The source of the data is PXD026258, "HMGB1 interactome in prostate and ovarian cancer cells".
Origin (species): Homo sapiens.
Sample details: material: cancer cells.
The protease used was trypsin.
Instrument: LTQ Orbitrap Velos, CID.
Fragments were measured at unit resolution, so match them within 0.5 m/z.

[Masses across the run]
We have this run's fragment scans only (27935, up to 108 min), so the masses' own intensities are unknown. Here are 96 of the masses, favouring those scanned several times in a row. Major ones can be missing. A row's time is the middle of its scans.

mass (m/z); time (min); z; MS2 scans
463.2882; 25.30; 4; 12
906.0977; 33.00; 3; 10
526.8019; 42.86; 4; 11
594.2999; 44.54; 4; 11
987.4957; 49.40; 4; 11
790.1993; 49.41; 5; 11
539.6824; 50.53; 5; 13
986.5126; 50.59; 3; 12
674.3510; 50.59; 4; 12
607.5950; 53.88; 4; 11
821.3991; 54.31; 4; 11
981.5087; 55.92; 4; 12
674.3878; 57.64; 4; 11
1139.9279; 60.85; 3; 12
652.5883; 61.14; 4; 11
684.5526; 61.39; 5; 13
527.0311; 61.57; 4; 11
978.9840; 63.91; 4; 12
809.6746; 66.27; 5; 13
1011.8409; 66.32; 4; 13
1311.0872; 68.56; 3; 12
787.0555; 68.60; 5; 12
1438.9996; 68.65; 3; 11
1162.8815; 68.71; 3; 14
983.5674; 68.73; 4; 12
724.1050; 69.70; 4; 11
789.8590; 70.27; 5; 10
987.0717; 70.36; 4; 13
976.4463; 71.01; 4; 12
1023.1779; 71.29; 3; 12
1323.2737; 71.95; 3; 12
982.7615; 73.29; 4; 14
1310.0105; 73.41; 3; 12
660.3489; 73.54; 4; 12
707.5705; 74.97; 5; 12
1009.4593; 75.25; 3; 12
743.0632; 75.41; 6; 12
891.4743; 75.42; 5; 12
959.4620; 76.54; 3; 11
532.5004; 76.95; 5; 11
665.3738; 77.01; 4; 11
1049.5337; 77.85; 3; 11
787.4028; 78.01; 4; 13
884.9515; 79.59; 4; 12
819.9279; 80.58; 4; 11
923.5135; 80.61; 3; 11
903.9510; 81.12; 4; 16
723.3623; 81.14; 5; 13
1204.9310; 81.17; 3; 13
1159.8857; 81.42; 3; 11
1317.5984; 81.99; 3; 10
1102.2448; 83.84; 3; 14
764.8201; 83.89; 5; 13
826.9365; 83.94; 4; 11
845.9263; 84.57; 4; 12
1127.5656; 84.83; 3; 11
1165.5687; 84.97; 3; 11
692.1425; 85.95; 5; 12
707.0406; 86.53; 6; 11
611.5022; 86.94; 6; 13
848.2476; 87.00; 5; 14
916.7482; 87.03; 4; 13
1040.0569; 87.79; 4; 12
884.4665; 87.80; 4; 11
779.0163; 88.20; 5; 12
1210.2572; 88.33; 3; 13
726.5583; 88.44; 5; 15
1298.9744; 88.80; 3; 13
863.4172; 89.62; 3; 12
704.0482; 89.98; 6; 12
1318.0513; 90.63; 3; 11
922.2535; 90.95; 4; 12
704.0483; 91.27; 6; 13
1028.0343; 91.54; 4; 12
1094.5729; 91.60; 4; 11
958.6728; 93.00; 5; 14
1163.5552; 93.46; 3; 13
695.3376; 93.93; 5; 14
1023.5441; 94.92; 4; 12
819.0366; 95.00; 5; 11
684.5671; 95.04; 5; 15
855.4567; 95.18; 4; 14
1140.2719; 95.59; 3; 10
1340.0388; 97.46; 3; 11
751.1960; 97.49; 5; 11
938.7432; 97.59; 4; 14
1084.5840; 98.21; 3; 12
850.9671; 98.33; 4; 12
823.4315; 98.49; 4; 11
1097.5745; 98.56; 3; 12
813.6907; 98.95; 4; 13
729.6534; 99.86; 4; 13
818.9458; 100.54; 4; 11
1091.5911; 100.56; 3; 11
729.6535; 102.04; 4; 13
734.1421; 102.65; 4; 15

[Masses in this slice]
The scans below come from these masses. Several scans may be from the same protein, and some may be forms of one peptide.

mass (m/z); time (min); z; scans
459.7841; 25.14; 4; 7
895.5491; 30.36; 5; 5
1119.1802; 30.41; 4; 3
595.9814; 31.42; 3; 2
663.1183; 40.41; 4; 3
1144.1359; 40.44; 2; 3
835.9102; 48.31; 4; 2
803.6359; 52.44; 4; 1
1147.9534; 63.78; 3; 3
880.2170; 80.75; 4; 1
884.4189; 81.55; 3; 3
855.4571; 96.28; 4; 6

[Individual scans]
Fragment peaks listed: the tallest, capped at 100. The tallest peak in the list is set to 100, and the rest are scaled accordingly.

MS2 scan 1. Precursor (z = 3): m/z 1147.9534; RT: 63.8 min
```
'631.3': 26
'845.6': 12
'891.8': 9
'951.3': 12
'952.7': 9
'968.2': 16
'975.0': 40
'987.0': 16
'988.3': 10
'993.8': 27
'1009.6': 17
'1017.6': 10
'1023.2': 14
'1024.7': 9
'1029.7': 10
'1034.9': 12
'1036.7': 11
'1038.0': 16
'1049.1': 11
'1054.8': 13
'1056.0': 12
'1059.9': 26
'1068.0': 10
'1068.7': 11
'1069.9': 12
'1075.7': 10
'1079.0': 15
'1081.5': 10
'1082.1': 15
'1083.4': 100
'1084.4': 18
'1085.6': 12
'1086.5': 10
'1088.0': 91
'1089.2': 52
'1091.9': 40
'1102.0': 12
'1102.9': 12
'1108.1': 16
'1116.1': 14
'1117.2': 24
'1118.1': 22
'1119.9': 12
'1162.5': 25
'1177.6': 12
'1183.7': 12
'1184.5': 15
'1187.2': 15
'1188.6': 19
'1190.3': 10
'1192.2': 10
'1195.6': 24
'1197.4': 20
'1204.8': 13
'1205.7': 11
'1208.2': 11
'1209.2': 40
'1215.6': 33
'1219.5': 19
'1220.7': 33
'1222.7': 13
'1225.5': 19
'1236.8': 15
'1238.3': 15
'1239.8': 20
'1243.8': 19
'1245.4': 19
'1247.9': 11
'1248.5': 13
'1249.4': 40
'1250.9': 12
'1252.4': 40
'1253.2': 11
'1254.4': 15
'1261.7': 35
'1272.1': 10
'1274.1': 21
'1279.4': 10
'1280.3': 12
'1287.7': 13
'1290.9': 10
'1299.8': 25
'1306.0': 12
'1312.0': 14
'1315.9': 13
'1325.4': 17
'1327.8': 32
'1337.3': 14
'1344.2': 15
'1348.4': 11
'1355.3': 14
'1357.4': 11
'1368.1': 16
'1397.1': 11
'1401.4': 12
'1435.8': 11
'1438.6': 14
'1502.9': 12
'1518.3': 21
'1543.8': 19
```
Peptide matches: unknown

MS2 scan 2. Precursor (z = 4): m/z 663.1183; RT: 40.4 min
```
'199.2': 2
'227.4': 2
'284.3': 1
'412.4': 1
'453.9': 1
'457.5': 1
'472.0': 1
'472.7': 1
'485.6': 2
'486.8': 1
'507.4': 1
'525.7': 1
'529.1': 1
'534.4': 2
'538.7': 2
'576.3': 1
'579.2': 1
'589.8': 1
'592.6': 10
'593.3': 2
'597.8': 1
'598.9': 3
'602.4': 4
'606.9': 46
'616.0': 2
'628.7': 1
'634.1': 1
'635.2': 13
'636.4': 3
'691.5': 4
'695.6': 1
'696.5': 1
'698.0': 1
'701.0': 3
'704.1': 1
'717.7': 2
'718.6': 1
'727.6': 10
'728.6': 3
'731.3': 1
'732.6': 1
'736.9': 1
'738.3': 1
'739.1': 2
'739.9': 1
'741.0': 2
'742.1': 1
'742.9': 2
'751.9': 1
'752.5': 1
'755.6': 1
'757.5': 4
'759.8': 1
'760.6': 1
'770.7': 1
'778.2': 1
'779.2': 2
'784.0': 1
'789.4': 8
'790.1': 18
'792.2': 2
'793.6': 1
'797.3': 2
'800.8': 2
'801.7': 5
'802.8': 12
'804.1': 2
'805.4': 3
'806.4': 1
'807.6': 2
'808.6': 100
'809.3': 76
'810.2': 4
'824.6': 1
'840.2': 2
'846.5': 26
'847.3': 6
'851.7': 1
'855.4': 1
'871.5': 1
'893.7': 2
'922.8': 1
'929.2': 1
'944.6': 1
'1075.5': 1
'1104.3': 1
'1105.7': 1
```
Peptide matches:
  ILGPGLNKAGKFPSLLTHNENMVAK (99%)
From: Large ribosomal subunit protein uL1 (RPL10A, P62906)
Identified fragments: 691.5 [y6], 805.4 [y7], 635.2 [y11(2+)], 727.6 [y13(2+)], 485.6 [y13(3+)], 757.5 [y21(3+)], 808.6 [y23(3+)], 227.4 [b2], 598.9 [b12(2+)], 802.8 [y23-18(3+)], 846.5 [y24(3+) or b9-18], 806.4 [y7 iso1]

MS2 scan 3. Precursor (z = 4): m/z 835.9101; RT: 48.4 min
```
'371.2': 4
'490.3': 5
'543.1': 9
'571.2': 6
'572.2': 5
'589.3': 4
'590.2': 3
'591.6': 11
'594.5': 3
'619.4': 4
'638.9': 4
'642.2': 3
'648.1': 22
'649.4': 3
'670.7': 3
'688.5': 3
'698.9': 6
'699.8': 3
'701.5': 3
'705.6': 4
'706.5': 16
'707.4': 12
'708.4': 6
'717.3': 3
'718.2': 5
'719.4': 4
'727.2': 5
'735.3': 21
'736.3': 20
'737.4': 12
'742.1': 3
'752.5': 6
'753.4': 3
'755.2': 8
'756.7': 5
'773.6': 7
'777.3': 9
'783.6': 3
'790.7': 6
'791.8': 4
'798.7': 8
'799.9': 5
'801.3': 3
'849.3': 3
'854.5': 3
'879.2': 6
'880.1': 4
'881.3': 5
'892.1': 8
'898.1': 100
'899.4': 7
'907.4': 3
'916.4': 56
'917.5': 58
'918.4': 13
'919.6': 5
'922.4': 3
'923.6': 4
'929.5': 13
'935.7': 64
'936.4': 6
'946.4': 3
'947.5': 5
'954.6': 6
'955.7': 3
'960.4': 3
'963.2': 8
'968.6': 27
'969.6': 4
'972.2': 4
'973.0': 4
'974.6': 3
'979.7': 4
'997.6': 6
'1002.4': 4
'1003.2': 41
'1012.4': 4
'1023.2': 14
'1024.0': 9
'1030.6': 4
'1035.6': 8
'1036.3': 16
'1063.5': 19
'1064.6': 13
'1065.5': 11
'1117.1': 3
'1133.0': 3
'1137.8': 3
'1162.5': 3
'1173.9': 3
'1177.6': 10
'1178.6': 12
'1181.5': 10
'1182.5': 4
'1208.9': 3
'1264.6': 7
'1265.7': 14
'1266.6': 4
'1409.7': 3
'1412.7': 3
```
Peptide matches:
  FSVCVLGDQQHCDEAKAVDIPHMDIEALKK selected as M+1 (90%)
From: Large ribosomal subunit protein uL1 (RPL10A, P62906)
Identified fragments: 701.5 [y6], 947.5 [y8], 543.1 [y9(2+)], 1181.5 [y10], 591.6 [y10(2+)], 648.1 [y11(2+)], 1409.7 [y12], 854.5 [y15(2+)], 954.6 [y17(2+)], 1063.5 [y19(2+)], 898.1 [y24(3+)], 935.7 [y25(3+)], 968.6 [y26(3+)], 649.4 [b6], 706.5 [b7], 916.4 [b17(2+)], 798.7 [b22(3+)], 929.5 [y8-18], 1003.2 [y27(3+) or y18-18(2+)], 1182.5 [y10 iso1]

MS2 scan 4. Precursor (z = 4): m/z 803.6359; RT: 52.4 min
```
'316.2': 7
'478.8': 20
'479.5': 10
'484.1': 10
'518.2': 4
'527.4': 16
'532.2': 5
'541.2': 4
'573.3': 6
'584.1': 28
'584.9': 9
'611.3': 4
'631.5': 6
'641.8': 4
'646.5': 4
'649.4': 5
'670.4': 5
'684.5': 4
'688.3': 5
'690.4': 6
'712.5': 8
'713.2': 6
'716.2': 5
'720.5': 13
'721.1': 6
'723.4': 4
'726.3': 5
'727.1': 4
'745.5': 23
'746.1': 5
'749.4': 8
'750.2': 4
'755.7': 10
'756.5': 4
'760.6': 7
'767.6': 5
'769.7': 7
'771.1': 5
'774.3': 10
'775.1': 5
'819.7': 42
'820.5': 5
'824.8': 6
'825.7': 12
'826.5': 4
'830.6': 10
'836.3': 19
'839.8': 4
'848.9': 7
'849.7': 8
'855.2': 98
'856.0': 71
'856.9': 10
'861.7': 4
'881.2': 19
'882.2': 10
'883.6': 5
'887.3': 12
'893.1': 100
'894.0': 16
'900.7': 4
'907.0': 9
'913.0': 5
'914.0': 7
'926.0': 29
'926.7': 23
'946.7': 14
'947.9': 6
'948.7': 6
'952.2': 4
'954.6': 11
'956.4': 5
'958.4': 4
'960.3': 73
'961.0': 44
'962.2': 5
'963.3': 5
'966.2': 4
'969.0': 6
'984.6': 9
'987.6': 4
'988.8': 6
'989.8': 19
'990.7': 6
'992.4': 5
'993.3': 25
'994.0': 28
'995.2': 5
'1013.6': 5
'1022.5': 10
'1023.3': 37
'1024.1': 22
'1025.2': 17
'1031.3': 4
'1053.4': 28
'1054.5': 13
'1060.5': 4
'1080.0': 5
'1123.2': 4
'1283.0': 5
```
Peptide matches:
  FSVCVLGDQQHCDEAKAVDIPHMDIEALK (90%)
From: Large ribosomal subunit protein uL1 (RPL10A, P62906)
Identified fragments: 573.3 [y5], 819.7 [y7], 956.4 [y8], 478.8 [y8(2+)], 1053.4 [y9], 584.1 [y10(2+)], 855.2 [y23(3+)], 893.1 [y24(3+)], 926.0 [y25(3+)], 960.3 [y26(3+)], 993.3 [y27(3+)], 649.4 [b6], 881.2 [b16(2+)], 1023.3 [b19(2+)], 1080.0 [b20(2+)], 720.5 [b20(3+)], 961.0 [b26(3+)], 670.4 [y6-18], 1060.5 [b10-17], 527.4 [y9(2+) or y14(3+)], 836.3 [y22(3+) or b23-18(3+)], 1022.5 [y28(3+) or b28(3+)], 820.5 [y7 iso1], 1054.5 [y9 iso1]

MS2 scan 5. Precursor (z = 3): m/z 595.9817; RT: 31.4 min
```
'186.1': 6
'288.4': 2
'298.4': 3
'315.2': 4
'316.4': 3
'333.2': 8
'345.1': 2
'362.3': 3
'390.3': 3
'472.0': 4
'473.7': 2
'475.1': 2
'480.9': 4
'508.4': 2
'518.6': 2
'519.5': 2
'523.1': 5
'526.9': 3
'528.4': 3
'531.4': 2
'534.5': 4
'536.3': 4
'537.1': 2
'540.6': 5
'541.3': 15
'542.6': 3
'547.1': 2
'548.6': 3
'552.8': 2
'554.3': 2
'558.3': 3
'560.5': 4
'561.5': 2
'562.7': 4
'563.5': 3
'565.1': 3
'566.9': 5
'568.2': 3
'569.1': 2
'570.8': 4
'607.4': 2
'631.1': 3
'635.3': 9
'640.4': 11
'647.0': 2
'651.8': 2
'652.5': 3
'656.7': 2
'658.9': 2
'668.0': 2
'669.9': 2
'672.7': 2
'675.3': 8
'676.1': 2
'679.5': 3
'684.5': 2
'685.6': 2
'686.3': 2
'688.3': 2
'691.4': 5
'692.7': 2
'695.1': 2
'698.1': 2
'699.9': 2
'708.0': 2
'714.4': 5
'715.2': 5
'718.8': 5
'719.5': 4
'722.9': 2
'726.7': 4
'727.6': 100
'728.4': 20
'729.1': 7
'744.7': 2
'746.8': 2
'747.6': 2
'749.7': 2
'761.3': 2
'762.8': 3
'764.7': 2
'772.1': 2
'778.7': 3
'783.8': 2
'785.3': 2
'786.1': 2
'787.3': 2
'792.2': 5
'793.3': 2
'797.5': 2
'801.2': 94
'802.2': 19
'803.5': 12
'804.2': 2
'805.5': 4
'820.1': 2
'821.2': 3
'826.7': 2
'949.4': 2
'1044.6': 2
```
Relative to scan 2, this peptide measures about 863.52 Da lighter. The peaks in common include that scan's y6, y7, y11(2+) and y13(2+).
Peptide matches:
  GKFPSLLTHNENMVAK (99%)
From: Large ribosomal subunit protein uL1 (RPL10A, P62906)
Identified fragments: 691.4 [y6], 805.5 [y7], 635.3 [y11(2+)], 727.6 [y13(2+)], 801.2 [y14(2+)], 186.1 [b2], 333.2 [b3]

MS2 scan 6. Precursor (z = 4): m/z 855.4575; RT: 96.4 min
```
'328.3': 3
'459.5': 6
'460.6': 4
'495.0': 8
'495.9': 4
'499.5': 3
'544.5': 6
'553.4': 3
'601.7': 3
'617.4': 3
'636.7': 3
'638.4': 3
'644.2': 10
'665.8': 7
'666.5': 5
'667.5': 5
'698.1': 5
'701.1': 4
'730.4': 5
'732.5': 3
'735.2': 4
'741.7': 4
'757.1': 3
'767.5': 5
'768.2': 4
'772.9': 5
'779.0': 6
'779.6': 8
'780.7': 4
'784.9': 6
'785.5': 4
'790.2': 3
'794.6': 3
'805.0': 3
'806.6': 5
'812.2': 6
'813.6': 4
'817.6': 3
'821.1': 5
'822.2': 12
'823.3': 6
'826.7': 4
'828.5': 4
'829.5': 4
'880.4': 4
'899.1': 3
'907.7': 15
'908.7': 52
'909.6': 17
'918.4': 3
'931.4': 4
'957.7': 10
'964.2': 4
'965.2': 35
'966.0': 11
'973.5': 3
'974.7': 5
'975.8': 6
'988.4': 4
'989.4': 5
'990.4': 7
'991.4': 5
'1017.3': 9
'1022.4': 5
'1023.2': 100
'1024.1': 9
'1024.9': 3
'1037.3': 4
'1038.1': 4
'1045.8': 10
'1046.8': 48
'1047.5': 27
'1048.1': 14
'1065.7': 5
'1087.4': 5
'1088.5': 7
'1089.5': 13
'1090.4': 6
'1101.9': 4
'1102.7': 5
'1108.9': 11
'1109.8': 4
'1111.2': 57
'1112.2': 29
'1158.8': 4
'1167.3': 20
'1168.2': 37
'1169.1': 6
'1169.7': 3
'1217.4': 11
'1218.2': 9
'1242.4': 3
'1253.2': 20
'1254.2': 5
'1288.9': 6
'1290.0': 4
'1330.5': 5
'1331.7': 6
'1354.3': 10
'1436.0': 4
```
Peptide matches:
  NTPSPDVTLGTNPGTEDIQFPIQKIPLGLDLK (75%)
From: SURP and G-patch domain-containing protein 2 (SUGP2, Q8IX01), if the peptide is right
Identified fragments: 1111.2 [y20(2+)], 1168.2 [y21(2+)]

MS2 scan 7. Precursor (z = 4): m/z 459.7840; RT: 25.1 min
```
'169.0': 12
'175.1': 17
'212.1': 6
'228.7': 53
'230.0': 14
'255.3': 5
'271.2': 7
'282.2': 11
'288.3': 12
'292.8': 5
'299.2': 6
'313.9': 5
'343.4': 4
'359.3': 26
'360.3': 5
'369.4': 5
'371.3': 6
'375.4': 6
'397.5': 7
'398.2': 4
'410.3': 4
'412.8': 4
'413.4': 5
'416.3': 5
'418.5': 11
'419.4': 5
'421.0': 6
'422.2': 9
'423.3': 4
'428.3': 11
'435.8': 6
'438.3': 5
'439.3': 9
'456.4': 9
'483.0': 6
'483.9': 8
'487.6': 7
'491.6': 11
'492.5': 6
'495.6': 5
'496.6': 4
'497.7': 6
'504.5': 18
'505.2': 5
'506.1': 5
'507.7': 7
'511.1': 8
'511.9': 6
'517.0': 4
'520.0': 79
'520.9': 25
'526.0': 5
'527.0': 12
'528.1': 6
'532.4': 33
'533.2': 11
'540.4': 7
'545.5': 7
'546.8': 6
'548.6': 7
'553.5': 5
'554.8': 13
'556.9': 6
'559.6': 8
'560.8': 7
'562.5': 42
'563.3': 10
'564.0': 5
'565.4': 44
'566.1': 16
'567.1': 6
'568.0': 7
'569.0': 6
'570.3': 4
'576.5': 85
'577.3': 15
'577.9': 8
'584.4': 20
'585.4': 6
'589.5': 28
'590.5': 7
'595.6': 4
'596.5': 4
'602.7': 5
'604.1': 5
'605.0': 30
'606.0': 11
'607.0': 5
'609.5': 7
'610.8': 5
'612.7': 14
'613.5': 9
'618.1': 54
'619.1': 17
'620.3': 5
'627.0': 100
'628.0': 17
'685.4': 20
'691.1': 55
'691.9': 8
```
Peptide matches: unknown

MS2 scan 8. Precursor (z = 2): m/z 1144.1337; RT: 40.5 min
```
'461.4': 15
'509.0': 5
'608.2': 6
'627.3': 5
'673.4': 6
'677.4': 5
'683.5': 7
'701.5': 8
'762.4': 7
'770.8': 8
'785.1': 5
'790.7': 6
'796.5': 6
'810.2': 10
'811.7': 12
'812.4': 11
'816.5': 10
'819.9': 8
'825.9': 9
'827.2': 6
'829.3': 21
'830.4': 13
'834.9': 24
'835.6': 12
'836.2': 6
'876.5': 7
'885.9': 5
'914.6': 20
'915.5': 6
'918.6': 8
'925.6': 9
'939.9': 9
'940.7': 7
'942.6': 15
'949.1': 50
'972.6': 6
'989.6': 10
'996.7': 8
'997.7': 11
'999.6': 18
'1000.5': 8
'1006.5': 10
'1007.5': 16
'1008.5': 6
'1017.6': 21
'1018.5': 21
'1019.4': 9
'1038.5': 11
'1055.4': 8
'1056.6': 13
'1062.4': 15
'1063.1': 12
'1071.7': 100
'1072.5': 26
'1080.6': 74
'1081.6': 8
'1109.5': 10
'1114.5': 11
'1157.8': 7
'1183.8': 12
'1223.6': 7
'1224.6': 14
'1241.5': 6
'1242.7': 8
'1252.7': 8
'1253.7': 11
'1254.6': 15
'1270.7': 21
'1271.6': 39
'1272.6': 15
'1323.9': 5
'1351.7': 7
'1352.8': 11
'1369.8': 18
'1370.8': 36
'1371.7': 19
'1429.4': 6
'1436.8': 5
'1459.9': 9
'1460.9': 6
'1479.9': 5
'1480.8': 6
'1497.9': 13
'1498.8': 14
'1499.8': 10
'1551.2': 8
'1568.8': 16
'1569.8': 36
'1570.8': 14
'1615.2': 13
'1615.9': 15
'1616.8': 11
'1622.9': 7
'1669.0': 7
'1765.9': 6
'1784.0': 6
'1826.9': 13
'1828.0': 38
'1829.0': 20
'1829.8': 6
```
Peptide matches:
  LYDIDVAKVNTLIRPDGEKK (99%)
From: Large ribosomal subunit protein uL23 (RPL23A, P62750)
Identified fragments: 461.4 [y4], 673.4 [y6], 942.6 [y8], 1270.7 [y11], 1369.8 [y12], 1497.9 [y13], 1568.8 [y14], 785.1 [y14(2+)], 918.6 [b8], 1017.6 [b9], 1826.9 [b16], 925.6 [y8-17], 1038.5 [y9-17], 1252.7 [y11-18], 1253.7 [y11-17], 1351.7 [y12-18], 1352.8 [y12-17], 1479.9 [y13-18], 1480.8 [y13-17], 701.5 [b6-18], 999.6 [b9-18], 762.4 [a7], 989.6 [a9], 1498.8 [y13 iso1]

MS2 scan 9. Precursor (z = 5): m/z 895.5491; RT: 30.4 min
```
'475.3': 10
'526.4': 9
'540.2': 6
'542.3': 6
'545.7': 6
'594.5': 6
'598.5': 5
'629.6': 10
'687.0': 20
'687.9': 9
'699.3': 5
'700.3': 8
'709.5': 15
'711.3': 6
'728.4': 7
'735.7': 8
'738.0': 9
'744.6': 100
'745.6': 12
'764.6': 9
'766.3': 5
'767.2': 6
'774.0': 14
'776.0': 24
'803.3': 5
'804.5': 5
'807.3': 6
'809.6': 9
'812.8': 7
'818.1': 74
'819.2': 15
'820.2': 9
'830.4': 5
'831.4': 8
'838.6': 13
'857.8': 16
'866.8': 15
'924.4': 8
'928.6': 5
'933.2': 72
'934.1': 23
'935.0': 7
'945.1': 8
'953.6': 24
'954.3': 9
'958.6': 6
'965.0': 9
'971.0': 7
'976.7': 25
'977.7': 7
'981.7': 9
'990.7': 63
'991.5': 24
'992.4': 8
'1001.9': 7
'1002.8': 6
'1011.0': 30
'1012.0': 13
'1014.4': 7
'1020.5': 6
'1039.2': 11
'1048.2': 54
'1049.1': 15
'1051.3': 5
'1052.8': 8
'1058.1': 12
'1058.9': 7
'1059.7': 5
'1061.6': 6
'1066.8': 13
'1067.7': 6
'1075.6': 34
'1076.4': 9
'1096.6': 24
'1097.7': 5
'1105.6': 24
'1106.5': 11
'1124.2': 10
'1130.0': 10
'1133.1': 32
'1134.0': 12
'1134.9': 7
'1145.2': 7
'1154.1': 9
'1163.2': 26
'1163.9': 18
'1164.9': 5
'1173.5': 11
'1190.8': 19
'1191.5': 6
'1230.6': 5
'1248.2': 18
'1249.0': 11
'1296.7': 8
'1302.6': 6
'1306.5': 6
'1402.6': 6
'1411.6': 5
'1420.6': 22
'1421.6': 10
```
Peptide matches:
  VKLAADEDDDDDDEEDDDEDDDDDDFDDEEAEEKAPVKK (99%)
From: Nucleophosmin (NPM1, P06748)
Identified fragments: 542.3 [y5], 928.6 [y8], 629.6 [y11(2+)], 687.0 [y12(2+)], 744.6 [y13(2+)], 818.1 [y14(2+)], 933.2 [y16(2+)], 990.7 [y17(2+)], 1048.2 [y18(2+)], 1105.6 [y19(2+)], 1163.2 [y20(2+)], 776.0 [y20(3+)], 598.5 [b6], 1302.6 [b12], 774.0 [b14(2+)], 838.6 [b15(2+)], 953.6 [b17(2+)], 1011.0 [b18(2+)], 1075.6 [b19(2+)], 1133.1 [b20(2+)], 1190.8 [b21(2+)], 1248.2 [b22(2+)], 1420.6 [b25(2+)], 709.5 [b13(2+) or b7-18], 1096.6 [y28(3+) or y19-18(2+)]

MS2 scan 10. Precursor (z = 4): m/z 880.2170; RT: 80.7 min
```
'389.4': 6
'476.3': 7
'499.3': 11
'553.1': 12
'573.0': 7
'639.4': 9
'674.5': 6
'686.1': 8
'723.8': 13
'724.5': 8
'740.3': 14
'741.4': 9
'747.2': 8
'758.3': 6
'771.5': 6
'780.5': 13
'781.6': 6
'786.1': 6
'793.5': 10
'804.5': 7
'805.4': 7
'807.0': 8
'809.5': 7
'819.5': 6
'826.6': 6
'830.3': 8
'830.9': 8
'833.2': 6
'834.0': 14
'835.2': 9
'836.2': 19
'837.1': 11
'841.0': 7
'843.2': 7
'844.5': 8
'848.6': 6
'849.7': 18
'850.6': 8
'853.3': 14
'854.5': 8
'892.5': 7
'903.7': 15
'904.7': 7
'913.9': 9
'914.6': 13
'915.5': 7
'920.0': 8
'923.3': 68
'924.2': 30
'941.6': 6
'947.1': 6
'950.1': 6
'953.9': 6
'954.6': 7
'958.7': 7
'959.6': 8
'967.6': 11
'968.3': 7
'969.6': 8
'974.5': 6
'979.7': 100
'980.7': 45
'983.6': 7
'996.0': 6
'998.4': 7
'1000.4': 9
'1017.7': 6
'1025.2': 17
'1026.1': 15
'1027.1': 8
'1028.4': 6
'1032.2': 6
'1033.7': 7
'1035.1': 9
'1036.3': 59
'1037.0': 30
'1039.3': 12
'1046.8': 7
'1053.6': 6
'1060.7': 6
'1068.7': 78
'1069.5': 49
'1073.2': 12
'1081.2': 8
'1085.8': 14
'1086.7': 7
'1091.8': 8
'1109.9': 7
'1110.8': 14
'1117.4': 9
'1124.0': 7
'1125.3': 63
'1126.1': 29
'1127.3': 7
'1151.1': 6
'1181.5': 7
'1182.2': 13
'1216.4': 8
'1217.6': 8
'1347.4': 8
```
Peptide matches:
  TSLLDNMIGVGDMVLLEPLNEETFINNLKKR selected as M+1 (90%)
From: Unconventional myosin-Ib (MYO1B, O43795)
Identified fragments: 923.3 [y15(2+)], 979.7 [y16(2+)], 1036.3 [y17(2+)], 1085.8 [y18(2+)], 1151.1 [y19(2+)], 1035.1 [y27(3+)], 1216.4 [b12], 780.5 [b15(2+)], 758.3 [b7-17]

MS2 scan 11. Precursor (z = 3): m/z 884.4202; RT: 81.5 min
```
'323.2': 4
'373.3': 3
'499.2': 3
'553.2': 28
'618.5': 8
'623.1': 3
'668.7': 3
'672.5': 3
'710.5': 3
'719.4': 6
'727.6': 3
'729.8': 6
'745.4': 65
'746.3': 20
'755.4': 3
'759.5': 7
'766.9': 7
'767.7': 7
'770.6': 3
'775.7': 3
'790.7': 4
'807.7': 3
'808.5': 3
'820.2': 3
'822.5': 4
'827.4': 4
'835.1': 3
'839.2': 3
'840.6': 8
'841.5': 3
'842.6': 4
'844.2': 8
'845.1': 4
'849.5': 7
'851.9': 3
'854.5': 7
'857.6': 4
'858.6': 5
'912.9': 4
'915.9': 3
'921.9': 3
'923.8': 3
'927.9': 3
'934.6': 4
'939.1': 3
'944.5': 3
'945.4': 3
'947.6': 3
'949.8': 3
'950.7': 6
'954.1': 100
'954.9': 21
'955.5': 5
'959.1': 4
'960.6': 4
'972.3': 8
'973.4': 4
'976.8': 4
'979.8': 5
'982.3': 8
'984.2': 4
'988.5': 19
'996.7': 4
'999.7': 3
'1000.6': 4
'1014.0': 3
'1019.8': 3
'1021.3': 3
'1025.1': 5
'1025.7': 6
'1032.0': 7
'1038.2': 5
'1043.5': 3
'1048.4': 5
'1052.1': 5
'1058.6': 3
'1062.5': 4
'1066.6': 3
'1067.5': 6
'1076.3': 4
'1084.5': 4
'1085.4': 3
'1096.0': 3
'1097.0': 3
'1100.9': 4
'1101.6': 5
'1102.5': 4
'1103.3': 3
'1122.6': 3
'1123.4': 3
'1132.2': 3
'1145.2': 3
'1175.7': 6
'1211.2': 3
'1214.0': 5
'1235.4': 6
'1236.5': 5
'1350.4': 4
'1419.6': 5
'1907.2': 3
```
Peptide matches:
  [+42.0106]-ATAMYLEHYLDSIENLPCELQR (90%)
From: Inhibitor of growth protein 5 (ING5, Q8WYH8)
Identified fragments: 745.4 [y6], 972.3 [y8], 979.8 [y16(2+)], 1235.4 [b10], 618.5 [b10(2+)], 1350.4 [b11], 719.4 [b12(2+)], 775.7 [b13(2+)], 840.6 [b14(2+)], 954.1 [b16(2+)], 746.3 [y6 iso1], 973.4 [y8 iso1], 1236.5 [b10 iso1]

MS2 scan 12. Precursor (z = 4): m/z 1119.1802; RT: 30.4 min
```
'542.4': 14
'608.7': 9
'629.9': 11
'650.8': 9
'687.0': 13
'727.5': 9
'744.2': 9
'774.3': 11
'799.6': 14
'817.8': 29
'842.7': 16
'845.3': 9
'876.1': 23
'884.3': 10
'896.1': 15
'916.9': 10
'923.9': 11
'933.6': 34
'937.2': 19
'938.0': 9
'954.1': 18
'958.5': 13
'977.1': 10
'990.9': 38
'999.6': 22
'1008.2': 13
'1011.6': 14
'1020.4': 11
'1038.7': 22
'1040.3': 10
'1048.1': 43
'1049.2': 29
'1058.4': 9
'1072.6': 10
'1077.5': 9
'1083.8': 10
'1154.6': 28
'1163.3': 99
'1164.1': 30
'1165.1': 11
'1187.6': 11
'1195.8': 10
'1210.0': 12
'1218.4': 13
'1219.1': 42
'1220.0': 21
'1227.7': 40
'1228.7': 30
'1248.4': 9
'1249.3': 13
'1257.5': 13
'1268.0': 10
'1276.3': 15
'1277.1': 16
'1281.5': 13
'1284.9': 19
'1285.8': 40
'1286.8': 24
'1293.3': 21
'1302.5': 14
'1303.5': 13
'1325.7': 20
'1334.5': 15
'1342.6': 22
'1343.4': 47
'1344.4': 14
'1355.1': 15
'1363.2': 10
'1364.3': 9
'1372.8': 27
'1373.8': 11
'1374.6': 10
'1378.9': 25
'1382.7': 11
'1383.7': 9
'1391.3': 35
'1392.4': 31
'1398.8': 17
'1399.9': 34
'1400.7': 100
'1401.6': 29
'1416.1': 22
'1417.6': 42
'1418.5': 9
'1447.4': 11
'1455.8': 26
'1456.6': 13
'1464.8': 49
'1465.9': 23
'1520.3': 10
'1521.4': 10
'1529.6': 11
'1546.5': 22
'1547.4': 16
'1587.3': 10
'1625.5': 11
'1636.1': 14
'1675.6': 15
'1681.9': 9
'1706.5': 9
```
Same neutral mass as scan 9, in a different charge state and at about the same time. Recurring here: that scan's b12, y5, y12(2+), y17(2+), y18(2+) and y20(2+).
Peptide matches:
  VKLAADEDDDDDDEEDDDEDDDDDDFDDEEAEEKAPVKK (99%)
From: Nucleophosmin (NPM1, P06748)
Identified fragments: 542.4 [y5], 799.6 [y7], 999.6 [y9], 1257.5 [y11], 1372.8 [y12], 687.0 [y12(2+)], 990.9 [y17(2+)], 1048.1 [y18(2+)], 1163.3 [y20(2+)], 1227.7 [y21(2+)], 1342.6 [y23(2+)], 1399.9 [y24(2+)], 1464.8 [y25(2+)], 727.5 [b7], 1072.6 [b10], 1187.6 [b11], 1302.5 [b12], 1417.6 [b13], 1546.5 [b14], 1675.6 [b15], 1363.2 [b24(2+)], 1303.5 [b12 iso1], 1373.8 [y12 iso1], 1418.5 [b13 iso1], 1547.4 [b14 iso1]

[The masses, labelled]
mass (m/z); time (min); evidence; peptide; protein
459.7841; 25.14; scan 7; no label; -
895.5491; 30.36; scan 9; VKLAADEDDDDDDEEDDDEDDDDDDFDDEEAEEKAPVKK; NPM1
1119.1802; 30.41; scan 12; VKLAADEDDDDDDEEDDDEDDDDDDFDDEEAEEKAPVKK; NPM1
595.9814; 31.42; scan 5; GKFPSLLTHNENMVAK; RPL10A
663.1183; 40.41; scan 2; ILGPGLNKAGKFPSLLTHNENMVAK; RPL10A
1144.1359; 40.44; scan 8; LYDIDVAKVNTLIRPDGEKK; RPL23A
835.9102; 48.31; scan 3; FSVCVLGDQQHCDEAKAVDIPHMDIEALKK selected as M+1; RPL10A
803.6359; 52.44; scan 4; FSVCVLGDQQHCDEAKAVDIPHMDIEALK; RPL10A
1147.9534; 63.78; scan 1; no label; -
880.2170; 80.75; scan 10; TSLLDNMIGVGDMVLLEPLNEETFINNLKKR selected as M+1; MYO1B
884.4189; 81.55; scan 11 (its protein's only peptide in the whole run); [+42.0106]-ATAMYLEHYLDSIENLPCELQR; ING5 (rests on one peptide)
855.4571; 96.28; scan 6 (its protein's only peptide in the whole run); NTPSPDVTLGTNPGTEDIQFPIQKIPLGLDLK (uncertain); SUGP2, if the peptide is right (rests on one peptide)

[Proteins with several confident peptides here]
- Scans 2, 3, 4 and 5: 4 peptides of Large ribosomal subunit protein uL1 (RPL10A, P62906). These scans cover residues 63-92 and 123-147 of its 217 residues.